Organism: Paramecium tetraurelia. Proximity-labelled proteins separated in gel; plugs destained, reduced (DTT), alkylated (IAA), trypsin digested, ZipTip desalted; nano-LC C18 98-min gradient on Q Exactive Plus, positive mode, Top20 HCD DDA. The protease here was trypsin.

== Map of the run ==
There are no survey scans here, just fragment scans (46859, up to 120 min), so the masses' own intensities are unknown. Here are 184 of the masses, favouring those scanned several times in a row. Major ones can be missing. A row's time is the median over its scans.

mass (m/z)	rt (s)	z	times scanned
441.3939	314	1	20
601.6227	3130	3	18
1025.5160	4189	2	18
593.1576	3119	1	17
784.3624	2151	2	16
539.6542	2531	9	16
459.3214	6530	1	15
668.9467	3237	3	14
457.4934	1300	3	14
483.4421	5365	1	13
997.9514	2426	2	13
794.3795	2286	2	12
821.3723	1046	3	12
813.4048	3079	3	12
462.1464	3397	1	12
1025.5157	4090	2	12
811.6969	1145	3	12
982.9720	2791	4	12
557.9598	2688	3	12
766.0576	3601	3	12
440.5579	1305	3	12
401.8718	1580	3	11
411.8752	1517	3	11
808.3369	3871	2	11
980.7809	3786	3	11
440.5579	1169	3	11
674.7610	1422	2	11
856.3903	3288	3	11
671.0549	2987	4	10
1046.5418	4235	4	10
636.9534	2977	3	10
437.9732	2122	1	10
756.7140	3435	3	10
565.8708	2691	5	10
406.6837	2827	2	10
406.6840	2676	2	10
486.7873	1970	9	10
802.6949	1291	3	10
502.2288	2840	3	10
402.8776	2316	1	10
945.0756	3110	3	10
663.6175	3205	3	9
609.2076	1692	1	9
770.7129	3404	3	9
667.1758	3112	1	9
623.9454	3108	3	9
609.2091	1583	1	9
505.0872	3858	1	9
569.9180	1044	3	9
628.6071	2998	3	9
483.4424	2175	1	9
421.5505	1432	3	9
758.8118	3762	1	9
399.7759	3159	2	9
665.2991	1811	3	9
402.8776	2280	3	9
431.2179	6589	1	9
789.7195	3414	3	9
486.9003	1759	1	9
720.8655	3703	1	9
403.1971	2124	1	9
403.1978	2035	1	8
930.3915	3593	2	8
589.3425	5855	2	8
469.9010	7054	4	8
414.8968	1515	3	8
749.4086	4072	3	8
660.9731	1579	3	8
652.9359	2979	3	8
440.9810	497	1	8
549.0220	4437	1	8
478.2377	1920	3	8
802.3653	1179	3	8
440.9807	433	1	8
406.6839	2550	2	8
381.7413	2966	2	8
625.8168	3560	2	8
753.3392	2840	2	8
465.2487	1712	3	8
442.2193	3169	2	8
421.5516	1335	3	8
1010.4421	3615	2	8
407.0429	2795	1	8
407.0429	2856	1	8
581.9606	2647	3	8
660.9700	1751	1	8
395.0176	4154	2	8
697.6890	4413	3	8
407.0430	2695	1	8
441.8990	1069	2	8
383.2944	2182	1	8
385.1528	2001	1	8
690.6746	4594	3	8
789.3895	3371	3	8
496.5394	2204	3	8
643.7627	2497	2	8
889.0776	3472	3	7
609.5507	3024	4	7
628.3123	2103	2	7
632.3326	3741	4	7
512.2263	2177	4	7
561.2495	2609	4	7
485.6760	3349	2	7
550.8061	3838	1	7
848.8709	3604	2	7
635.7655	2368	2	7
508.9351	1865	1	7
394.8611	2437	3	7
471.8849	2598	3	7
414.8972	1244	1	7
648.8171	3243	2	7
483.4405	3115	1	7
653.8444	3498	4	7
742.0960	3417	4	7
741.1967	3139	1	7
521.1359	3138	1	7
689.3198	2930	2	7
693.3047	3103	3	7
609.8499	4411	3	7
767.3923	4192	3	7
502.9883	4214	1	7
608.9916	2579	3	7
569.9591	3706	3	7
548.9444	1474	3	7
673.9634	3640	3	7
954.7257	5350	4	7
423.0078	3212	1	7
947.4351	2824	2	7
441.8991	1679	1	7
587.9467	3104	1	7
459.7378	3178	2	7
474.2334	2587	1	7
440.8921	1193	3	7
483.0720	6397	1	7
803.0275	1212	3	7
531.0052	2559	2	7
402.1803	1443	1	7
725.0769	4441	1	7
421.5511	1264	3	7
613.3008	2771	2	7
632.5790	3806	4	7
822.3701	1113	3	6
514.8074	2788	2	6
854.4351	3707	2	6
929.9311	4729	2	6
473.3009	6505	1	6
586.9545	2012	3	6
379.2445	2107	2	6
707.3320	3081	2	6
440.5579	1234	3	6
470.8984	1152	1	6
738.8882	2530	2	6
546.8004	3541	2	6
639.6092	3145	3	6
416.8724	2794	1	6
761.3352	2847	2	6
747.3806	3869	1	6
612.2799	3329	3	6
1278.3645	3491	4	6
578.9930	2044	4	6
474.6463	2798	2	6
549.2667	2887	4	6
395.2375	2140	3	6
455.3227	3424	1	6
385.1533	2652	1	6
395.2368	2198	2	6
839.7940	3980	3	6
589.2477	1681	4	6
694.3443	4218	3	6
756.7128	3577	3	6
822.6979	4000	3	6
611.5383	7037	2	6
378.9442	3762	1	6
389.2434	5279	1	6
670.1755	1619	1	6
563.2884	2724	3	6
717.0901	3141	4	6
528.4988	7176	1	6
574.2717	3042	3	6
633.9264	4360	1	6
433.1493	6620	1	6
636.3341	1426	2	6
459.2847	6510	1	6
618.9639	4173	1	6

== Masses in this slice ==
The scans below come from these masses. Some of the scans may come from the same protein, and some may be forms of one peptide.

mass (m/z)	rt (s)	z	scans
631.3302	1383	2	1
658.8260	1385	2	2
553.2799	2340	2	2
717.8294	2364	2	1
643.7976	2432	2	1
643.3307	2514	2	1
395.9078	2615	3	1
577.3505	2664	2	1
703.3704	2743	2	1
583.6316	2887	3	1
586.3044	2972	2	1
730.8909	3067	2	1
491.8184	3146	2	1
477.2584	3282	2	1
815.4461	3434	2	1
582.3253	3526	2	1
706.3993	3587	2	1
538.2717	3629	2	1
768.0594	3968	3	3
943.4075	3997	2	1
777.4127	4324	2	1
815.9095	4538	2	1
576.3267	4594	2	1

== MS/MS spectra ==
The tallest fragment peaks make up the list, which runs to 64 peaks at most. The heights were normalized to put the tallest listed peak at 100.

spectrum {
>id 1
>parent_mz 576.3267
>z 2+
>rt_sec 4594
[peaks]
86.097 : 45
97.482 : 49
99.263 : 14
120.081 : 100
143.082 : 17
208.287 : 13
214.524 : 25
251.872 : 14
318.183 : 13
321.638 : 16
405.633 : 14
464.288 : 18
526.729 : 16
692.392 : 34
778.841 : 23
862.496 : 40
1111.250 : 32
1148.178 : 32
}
Peaks accounted for: 464.29: y(4); 692.39: y(6); 862.50: y(8); 143.08: b(2); 318.18: int(FGL); 86.10: L/I immonium; 120.08: F immonium
Proposed peptide: AAFGLVELGFK, high

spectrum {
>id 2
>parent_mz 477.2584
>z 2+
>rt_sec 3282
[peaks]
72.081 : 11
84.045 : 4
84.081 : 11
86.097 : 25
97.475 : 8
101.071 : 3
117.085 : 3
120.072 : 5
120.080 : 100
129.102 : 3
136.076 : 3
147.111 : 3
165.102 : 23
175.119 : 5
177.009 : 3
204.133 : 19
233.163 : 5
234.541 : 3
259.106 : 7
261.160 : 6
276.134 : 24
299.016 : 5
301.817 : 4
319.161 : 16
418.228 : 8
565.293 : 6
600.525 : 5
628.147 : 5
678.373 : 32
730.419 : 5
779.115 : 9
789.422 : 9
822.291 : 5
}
Peaks accounted for: 147.11: y(1); 204.13: y(2); 319.16: y(3); 418.23: y(4); 565.29: y(5); 678.37: y(6); 276.13: b(2); 129.10: y(1)-H2O; 789.42: y(7)-NH3; 259.11: b(2)-NH3; 233.16: int(LF-CO); 261.16: int(LF); 72.08: V immonium; 84.05: Q-NH3 immonium; 84.08: K-NH3 immonium; 86.10: L/I immonium; 101.07: Q immonium; 120.08: F immonium
Proposed peptide: FQLFVDGK, very high

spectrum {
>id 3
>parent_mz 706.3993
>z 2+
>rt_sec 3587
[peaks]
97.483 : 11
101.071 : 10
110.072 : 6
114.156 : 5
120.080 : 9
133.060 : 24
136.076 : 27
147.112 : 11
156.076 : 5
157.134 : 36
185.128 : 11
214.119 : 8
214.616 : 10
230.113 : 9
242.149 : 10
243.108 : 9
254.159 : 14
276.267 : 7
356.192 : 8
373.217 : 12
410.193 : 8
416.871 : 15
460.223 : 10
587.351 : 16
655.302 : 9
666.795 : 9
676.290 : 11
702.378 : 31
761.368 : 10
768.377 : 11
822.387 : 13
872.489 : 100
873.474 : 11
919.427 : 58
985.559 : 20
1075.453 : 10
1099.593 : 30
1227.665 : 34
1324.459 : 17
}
Peaks accounted for: 373.22: y(3); 587.35: y(5); 702.38: y(6); 872.49: y(8); 985.56: y(9); 1099.59: y(10); 1227.67: y(12); 185.13: b(2); 242.15: b(3); 356.19: y(3)-NH3; 157.13: a(2); 243.11: int(GAN)
Proposed peptide: AIGANIGLDTLPTR, very high

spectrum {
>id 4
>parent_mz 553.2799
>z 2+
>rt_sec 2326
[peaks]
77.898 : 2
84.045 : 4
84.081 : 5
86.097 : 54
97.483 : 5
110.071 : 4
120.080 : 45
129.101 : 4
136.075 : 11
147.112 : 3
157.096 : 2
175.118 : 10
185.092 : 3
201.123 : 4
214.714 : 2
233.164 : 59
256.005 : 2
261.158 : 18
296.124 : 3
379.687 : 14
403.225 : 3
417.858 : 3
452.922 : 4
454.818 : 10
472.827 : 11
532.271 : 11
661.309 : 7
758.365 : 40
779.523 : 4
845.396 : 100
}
Peaks accounted for: 175.12: y(1); 403.23: y(3); 532.27: y(4); 661.31: y(5); 758.37: y(6); 379.69: y(6)^2; 845.40: y(7); 261.16: b(2); 233.16: a(2); 157.10: int(SP-CO); 185.09: int(SP); 201.12: int(IS); 84.05: E-H2O immonium; 86.10: L/I immonium; 120.08: F immonium
Proposed peptide: FISPEEVER, very high

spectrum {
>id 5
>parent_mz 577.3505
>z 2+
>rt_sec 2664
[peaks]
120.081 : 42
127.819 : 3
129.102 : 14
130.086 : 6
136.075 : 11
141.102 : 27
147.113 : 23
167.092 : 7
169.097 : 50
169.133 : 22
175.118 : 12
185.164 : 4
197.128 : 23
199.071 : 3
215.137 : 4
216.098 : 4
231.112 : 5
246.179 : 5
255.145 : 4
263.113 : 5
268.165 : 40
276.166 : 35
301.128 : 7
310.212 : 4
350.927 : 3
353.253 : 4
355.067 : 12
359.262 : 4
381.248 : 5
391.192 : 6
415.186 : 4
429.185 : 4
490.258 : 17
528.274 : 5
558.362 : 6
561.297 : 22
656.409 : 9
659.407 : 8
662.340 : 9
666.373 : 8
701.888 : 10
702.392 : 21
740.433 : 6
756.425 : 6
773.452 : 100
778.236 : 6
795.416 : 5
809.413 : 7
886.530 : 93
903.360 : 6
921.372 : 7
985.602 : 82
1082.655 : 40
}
Peaks accounted for: 147.11: y(1); 246.18: y(2); 359.26: y(3); 558.36: y(5); 659.41: y(6); 773.45: y(7); 886.53: y(8); 985.60: y(9); 1082.66: y(10); 169.10: b(2); 268.17: b(3); 381.25: b(4); 129.10: y(1)-H2O; 130.09: y(1)-NH3; 756.43: y(7)-NH3; 141.10: a(2); 353.25: a(4); 169.13: int(PV-CO); 197.13: int(PV); 216.10: int(NT); 310.21: int(PVI)
Proposed peptide: APVINTAQLVK, very high

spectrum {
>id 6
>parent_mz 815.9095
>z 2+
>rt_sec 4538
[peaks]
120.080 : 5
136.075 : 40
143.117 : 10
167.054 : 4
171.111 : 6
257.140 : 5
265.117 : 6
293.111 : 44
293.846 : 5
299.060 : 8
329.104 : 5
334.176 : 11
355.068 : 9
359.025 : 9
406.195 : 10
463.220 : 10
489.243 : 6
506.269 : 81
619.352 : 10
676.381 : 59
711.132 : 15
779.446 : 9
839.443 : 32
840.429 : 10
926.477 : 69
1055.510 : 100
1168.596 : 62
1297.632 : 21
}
Peaks accounted for: 506.27: y(4); 619.35: y(5); 676.38: y(6); 839.44: y(7); 926.48: y(8); 1055.51: y(9); 1168.60: y(10); 1297.63: y(11); 171.11: b(2); 334.18: b(3); 463.22: b(4); 489.24: y(4)-NH3; 143.12: a(2); 265.12: int(YE-CO); 293.11: int(YE); 406.20: int(YEL); 120.08: F immonium; 136.08: Y immonium
Proposed peptide: AVYELESYGLPFSR, very high

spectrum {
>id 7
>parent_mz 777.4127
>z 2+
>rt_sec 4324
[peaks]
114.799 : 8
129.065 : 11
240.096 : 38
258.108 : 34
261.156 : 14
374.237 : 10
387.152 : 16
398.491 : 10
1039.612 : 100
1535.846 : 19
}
Peaks accounted for: 261.16: y(2); 374.24: y(3); 1039.61: y(9); 258.11: b(2); 387.15: b(3); 240.10: b(2)-H2O
Proposed peptide: (+42.01)-SQEQPVDLQILNK, high

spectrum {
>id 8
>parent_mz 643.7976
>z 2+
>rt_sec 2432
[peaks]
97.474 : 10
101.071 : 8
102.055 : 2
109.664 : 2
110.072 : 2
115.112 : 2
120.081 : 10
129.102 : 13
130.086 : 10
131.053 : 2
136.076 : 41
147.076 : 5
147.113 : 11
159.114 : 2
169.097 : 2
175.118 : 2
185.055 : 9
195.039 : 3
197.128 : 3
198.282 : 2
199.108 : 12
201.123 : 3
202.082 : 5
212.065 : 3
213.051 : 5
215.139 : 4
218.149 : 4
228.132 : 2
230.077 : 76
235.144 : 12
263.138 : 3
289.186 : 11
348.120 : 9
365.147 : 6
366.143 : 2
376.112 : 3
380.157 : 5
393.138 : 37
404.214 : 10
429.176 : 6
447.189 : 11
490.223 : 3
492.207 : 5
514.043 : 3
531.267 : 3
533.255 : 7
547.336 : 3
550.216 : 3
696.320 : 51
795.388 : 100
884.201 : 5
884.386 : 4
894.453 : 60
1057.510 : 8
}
Peaks accounted for: 147.11: y(1); 218.15: y(2); 289.19: y(3); 404.21: y(4); 533.26: y(5); 696.32: y(6); 795.39: y(7); 894.45: y(8); 1057.51: y(9); 230.08: b(2); 393.14: b(3); 492.21: b(4); 129.10: y(1)-H2O; 130.09: y(1)-NH3; 201.12: y(2)-NH3; 212.07: b(2)-H2O; 213.05: b(2)-NH3; 376.11: b(3)-NH3; 202.08: a(2); 365.15: a(3); 235.14: int(YV-CO); 263.14: int(YV); 102.06: E immonium; 136.08: Y immonium
Proposed peptide: DNYVVYEDAAK, very high

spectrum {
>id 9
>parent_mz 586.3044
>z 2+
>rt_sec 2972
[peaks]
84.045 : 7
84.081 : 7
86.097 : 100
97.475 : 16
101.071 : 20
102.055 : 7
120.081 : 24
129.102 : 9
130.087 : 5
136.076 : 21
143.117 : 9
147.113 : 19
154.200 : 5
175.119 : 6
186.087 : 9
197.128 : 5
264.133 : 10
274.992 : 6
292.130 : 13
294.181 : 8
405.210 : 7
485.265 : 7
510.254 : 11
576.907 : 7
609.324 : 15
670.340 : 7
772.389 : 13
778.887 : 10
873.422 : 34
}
Peaks accounted for: 147.11: y(1); 294.18: y(2); 510.25: y(4); 609.32: y(5); 772.39: y(6); 186.09: b(3); 129.10: y(1)-H2O; 130.09: y(1)-NH3; 405.21: y(3)-H2O; 101.07: a(2); 84.05: E-H2O immonium; 84.08: K-NH3 immonium; 86.10: L/I immonium; 102.06: E immonium; 120.08: F immonium; 136.08: Y immonium
Proposed peptide: GAGLTYVSEFK, very high

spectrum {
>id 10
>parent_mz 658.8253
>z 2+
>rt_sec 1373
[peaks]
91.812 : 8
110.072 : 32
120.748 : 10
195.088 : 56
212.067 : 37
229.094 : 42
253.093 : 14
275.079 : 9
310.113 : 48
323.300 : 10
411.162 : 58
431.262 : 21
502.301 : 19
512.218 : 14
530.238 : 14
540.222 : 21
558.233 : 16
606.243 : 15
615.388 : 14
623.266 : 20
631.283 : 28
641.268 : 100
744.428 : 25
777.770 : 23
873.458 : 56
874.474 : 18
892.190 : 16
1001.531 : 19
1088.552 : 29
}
Peaks accounted for: 431.26: y(4); 502.30: y(5); 615.39: y(6); 744.43: y(7); 1001.53: y(9); 1088.55: y(10); 229.09: b(2); 212.07: b(2)-NH3
Proposed peptide: NNSQEELAANVK, very high

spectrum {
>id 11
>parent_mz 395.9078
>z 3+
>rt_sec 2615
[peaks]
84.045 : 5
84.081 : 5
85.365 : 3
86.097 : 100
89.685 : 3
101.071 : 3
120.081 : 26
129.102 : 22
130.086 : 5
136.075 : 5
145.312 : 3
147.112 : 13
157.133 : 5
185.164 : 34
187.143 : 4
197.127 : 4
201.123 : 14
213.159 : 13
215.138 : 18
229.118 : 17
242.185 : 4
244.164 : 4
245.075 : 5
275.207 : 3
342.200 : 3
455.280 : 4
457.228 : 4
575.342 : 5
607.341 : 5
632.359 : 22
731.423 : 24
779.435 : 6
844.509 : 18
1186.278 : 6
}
Peaks accounted for: 147.11: y(1); 275.21: y(2); 632.36: y(5); 731.42: y(6); 844.51: y(7); 213.16: b(2); 342.20: b(3); 455.28: b(4); 129.10: y(1)-H2O; 130.09: y(1)-NH3; 185.16: a(2); 201.12: int(VE-CO); 229.12: int(VE); 242.19: int(LK); 245.08: int(DE); 457.23: int(ELVD); 84.05: E-H2O immonium; 84.08: K-NH3 immonium; 86.10: L/I immonium
Proposed peptide: IVELVDELKK, very high

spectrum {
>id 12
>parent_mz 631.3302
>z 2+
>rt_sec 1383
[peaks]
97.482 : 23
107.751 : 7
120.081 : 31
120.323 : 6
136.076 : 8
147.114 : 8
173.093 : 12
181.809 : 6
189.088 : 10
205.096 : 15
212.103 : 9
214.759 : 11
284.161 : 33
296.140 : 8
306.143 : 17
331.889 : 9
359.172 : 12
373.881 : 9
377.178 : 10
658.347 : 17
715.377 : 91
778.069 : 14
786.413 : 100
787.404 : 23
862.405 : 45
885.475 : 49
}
Peaks accounted for: 147.11: y(1); 658.35: y(6); 715.38: y(7); 786.41: y(8); 885.48: y(9); 205.10: b(2); 306.14: b(3); 377.18: b(4); 359.17: b(4)-H2O; 173.09: int(TA); 120.08: F immonium
Proposed peptide: FGTAVAGTGPQQK, very high

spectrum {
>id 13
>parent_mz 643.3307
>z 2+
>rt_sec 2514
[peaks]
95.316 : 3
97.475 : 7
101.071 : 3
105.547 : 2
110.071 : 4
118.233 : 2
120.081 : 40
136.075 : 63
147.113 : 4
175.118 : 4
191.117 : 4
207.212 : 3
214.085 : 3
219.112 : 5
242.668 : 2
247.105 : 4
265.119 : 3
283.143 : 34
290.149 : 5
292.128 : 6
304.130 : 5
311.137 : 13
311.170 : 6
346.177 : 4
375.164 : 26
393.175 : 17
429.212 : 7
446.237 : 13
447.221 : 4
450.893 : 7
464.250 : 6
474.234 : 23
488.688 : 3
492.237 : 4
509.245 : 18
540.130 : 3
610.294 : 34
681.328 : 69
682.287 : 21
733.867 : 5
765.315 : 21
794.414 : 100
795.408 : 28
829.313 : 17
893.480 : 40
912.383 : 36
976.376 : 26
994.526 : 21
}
Peaks accounted for: 175.12: y(1); 509.25: y(5); 610.29: y(6); 681.33: y(7); 794.41: y(8); 893.48: y(9); 994.53: y(10); 292.13: b(3); 393.18: b(4); 492.24: b(5); 375.16: b(4)-H2O; 474.23: b(5)-H2O; 101.07: a(2); 464.25: a(5); 247.11: int(YT-H2O); 265.12: int(YT); 136.08: Y immonium
Proposed peptide: AGYTVIATGGYGR, very high

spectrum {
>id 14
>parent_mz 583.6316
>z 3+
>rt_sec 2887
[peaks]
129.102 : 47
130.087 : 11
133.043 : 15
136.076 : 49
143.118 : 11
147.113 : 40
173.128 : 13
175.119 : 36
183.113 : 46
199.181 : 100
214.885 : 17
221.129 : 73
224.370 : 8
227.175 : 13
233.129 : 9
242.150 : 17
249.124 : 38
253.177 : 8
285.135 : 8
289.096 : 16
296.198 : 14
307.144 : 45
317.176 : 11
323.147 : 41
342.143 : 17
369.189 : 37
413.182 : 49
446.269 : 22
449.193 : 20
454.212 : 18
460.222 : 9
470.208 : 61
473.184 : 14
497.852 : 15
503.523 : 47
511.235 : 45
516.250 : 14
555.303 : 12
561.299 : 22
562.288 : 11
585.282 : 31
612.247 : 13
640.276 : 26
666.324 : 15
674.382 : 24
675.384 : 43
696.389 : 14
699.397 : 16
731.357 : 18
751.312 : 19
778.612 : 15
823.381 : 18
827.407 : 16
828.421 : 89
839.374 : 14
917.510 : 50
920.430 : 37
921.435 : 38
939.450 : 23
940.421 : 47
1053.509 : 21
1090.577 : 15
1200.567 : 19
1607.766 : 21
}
Peaks accounted for: 147.11: y(1); 307.14: y(2); 454.21: y(3); 511.24: y(4); 640.28: y(5); 839.37: y(7); 940.42: y(8); 1053.51: y(9); 1200.57: y(10); 227.18: b(2); 696.39: b(6); 555.30: b(10)^2; 129.10: y(1)-H2O; 130.09: y(1)-NH3; 751.31: y(6)-NH3; 199.18: a(2); 323.15: int(ANH); 133.04: C(cam) immonium
Proposed peptide: LIANHFITAQEGFC(+57.02)K, very high

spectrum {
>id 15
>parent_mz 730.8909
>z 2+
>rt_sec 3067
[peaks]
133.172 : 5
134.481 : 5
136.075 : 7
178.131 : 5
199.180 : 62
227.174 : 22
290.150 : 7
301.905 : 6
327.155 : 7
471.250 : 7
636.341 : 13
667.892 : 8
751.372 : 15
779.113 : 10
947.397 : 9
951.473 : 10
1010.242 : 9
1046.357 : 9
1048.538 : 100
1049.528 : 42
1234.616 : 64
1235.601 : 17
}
Peaks accounted for: 636.34: y(5); 751.37: y(6); 951.47: y(8); 1048.54: y(9); 1234.62: y(11); 227.17: b(2); 199.18: a(2); 136.08: Y immonium
Proposed peptide: IIADPTVDGQYIR, high

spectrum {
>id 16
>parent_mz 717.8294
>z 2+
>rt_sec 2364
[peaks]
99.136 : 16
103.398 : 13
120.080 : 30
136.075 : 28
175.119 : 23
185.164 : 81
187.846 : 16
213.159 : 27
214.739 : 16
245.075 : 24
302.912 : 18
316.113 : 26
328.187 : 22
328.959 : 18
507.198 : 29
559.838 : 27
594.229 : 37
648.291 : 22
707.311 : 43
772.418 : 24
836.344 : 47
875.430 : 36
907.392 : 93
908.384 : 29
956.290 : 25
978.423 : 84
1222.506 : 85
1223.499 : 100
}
Peaks accounted for: 175.12: y(1); 507.20: y(4); 594.23: y(5); 707.31: y(6); 836.34: y(7); 907.39: y(8); 978.42: y(9); 1222.51: y(11); 213.16: b(2); 328.19: b(3); 185.16: a(2); 245.08: int(DE); 316.11: int(DEA); 1223.50: y(11)+i
Proposed peptide: LVDEAAELSGC(+57.02)DR, very high

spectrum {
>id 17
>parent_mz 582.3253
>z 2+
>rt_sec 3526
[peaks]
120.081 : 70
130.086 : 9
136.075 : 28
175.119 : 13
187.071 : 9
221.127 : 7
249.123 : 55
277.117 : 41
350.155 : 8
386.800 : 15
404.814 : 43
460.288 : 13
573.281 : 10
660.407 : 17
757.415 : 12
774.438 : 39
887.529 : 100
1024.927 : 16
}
Peaks accounted for: 175.12: y(1); 460.29: y(4); 660.41: y(6); 774.44: y(7); 887.53: y(8); 277.12: b(2); 757.42: y(7)-NH3; 249.12: a(2); 120.08: F immonium
Proposed peptide: FELNSIVVSR, very high

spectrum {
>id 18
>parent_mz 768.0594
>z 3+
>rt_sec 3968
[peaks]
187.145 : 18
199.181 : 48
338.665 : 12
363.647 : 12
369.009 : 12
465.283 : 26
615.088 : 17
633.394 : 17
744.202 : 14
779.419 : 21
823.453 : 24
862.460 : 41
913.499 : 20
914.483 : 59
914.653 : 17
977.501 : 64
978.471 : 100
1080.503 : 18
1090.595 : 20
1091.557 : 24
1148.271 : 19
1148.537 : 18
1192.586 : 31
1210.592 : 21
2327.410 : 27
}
Peaks accounted for: -
Proposed peptide: no peptide assigned

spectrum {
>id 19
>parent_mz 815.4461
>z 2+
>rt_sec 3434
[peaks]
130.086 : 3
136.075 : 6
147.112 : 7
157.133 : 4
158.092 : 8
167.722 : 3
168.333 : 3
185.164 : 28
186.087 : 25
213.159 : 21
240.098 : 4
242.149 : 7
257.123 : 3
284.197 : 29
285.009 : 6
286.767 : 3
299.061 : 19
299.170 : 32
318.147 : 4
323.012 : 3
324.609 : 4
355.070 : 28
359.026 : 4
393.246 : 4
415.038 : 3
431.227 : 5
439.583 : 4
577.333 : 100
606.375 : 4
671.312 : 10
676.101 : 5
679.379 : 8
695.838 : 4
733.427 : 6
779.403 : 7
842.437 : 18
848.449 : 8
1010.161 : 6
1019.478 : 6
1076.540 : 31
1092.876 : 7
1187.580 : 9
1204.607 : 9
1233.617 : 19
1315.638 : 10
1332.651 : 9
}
Peaks accounted for: 147.11: y(1); 577.33: y(5); 733.43: y(7); 848.45: y(8); 1233.62: y(11); 213.16: b(2); 284.20: b(3); 130.09: y(1)-NH3; 185.16: a(2); 257.12: int(QQ); 318.15: int(PGY); 431.23: int(PGYI); 136.08: Y immonium
Proposed peptide: LVALEQQDGVPGYIK, very high
Probable co-eluting peptide: NAIQQSFYTGQFVK (2+, m/z 815.91): 186.09: b(2); 299.17: b(3); 393.25: y(3); 679.38: y(6); 842.44: y(7); 1076.54: y(9); 1332.65: y(11)

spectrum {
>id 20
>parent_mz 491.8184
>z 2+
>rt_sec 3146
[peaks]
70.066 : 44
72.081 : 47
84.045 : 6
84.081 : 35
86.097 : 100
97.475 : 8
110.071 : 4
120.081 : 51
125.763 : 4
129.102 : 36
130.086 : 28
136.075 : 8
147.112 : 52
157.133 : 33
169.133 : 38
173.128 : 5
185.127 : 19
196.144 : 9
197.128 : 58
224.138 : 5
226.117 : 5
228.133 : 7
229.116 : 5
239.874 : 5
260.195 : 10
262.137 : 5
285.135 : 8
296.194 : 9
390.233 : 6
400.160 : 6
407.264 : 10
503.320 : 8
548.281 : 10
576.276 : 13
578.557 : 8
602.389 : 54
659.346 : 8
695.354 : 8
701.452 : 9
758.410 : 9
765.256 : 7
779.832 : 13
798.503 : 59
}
Peaks accounted for: 147.11: y(1); 390.23: y(4); 503.32: y(5); 602.39: y(6); 701.45: y(7); 798.50: y(8); 185.13: b(2); 129.10: y(1)-H2O; 130.09: y(1)-NH3; 157.13: a(2); 169.13: int(PV-CO); 197.13: int(PV); 296.19: int(PVV); 70.07: P immonium; 72.08: V immonium; 84.08: K-NH3 immonium; 86.10: L/I immonium
Proposed peptide: ALPVVLGVSK, very high

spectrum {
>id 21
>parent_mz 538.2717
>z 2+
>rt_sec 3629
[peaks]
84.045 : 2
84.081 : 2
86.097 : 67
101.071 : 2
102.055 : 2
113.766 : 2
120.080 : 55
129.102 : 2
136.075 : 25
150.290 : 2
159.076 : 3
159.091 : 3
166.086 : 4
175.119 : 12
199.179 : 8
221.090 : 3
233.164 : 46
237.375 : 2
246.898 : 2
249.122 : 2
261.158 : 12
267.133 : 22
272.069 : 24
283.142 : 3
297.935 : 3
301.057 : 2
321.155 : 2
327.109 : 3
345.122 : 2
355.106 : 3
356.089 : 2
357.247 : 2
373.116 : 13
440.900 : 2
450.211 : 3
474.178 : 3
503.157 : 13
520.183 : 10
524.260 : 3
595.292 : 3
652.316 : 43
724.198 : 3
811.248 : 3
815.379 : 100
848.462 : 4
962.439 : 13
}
Peaks accounted for: 175.12: y(1); 524.26: y(3); 595.29: y(4); 652.32: y(5); 815.38: y(6); 962.44: y(7); 261.16: b(2); 321.16: y(2)-NH3; 233.16: a(2); 221.09: int(YG); 86.10: L/I immonium; 120.08: F immonium; 136.08: Y immonium; 159.09: W immonium
Proposed peptide: LFYGAWYR, very high

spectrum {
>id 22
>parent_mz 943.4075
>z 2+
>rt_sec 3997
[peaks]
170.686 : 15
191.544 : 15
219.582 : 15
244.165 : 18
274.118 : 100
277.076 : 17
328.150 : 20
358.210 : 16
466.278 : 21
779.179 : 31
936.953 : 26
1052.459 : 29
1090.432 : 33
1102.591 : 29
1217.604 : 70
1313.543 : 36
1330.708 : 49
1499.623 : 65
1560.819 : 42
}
Peaks accounted for: 244.17: y(2); 1052.46: y(9); 1313.54: y(11); 1499.62: y(12); 274.12: b(2)
Proposed peptide: SWIWTC(+57.02)YDASDEQPK, high

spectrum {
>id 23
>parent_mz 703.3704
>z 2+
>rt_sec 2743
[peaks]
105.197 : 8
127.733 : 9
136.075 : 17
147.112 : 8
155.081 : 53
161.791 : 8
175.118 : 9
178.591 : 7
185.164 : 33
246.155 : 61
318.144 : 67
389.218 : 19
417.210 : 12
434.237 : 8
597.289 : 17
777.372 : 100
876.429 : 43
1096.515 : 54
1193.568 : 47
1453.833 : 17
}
Peaks accounted for: 175.12: y(1); 246.16: y(2); 777.37: y(7); 876.43: y(8); 1096.52: y(10); 1193.57: y(11); 597.29: y(11)^2; 185.16: a(2); 155.08: int(PG); 318.14: int(PGY); 417.21: int(VPGY); 136.08: Y immonium
Proposed peptide: LVPGYVSTEVDAR, very high

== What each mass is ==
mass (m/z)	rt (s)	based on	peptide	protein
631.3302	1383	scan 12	FGTAVAGTGPQQK	Uncharacterized protein (A0CK01)
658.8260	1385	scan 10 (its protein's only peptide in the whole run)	NNSQEELAANVK	60S ribosomal protein L13 (A0DQJ2) (rests on one peptide)
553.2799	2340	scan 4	FISPEEVER	Rab_C103 protein (Q3SDH6)
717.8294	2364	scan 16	LVDEAAELSGC(+57.02)DR	Transaldolase (A0EFJ2)
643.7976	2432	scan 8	DNYVVYEDAAK	Poly [ADP-ribose] polymerase (A0CA47)
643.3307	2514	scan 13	AGYTVIATGGYGR	Succinate dehydrogenase [ubiquinone] flavoprotein subunit, mitochondrial (A0CMZ7)
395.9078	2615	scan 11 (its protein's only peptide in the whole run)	IVELVDELKK	HIT domain-containing protein (A0BGV9) (rests on one peptide)
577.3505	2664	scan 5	APVINTAQLVK	Poly [ADP-ribose] polymerase (A0CA47)
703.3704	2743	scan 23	LVPGYVSTEVDAR	Transaldolase (A0EFJ2)
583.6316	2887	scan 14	LIANHFITAQEGFC(+57.02)K	Rab_C103 protein (Q3SDH6)
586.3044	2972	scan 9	GAGLTYVSEFK	a variant or close relative of Uncharacterized protein (A0BB49)
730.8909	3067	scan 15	IIADPTVDGQYIR	Uncharacterized protein (A0DFE3)
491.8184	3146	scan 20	ALPVVLGVSK	UTP-monosaccharide-1-phosphate uridylyltransferase (A0BX75)
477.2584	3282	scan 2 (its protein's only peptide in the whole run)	FQLFVDGK	Uncharacterized protein (A0BT77) (rests on one peptide)
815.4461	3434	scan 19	LVALEQQDGVPGYIK	UTP-monosaccharide-1-phosphate uridylyltransferase (A0BX75)
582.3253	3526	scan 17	FELNSIVVSR	UTP-monosaccharide-1-phosphate uridylyltransferase (A0BX75)
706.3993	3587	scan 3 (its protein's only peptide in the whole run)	AIGANIGLDTLPTR	STEEP1 domain-containing protein (A0DBA3) (rests on one peptide)
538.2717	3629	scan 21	LFYGAWYR	Uncharacterized protein (A0BB49)
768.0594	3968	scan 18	unlabelled	-
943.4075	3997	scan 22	SWIWTC(+57.02)YDASDEQPK	Rab_C103 protein (Q3SDH6)
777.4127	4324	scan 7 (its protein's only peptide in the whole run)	(+42.01)-SQEQPVDLQILNK	Thioredoxin-like fold domain-containing protein (A0BHH3) (rests on one peptide)
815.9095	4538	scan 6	AVYELESYGLPFSR	Succinate dehydrogenase [ubiquinone] flavoprotein subunit, mitochondrial (A0CMZ7)
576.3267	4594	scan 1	AAFGLVELGFK	Succinate dehydrogenase [ubiquinone] flavoprotein subunit, mitochondrial (A0CMZ7)

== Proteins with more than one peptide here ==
- Scans 1, 6 and 13: 3 peptides of Succinate dehydrogenase [ubiquinone] flavoprotein subunit, mitochondrial (GSPATT00008605001, A0CMZ7). These scans cover residues 63-73, 136-149 and 237-249 of its 636 residues.
- Scans 4, 14 and 22: 3 peptides of Rab_C103 protein (rab_C103, Q3SDH6). These scans cover residues 142-156, 166-180 and 188-196 of its 219 residues.
- Scans 5 and 8: 2 peptides of Poly [ADP-ribose] polymerase (GSPATT00036444001, A0CA47). These scans cover residues 127-137 and 336-346 of its 598 residues.
- Scans 9 and 21: 2 peptides of Uncharacterized protein (GSPATT00000201001, A0BB49) or of its close relatives.
- Scans 16 and 23: 2 peptides of Transaldolase (GSPATT00026406001, A0EFJ2). These scans cover residues 150-162 and 291-303 of its 387 residues.
- Scans 17, 19 and 20: 3 peptides of UTP-monosaccharide-1-phosphate uridylyltransferase (GSPATT00032995001, A0BX75). These scans cover residues 262-271, 275-284 and 540-554 of its 562 residues.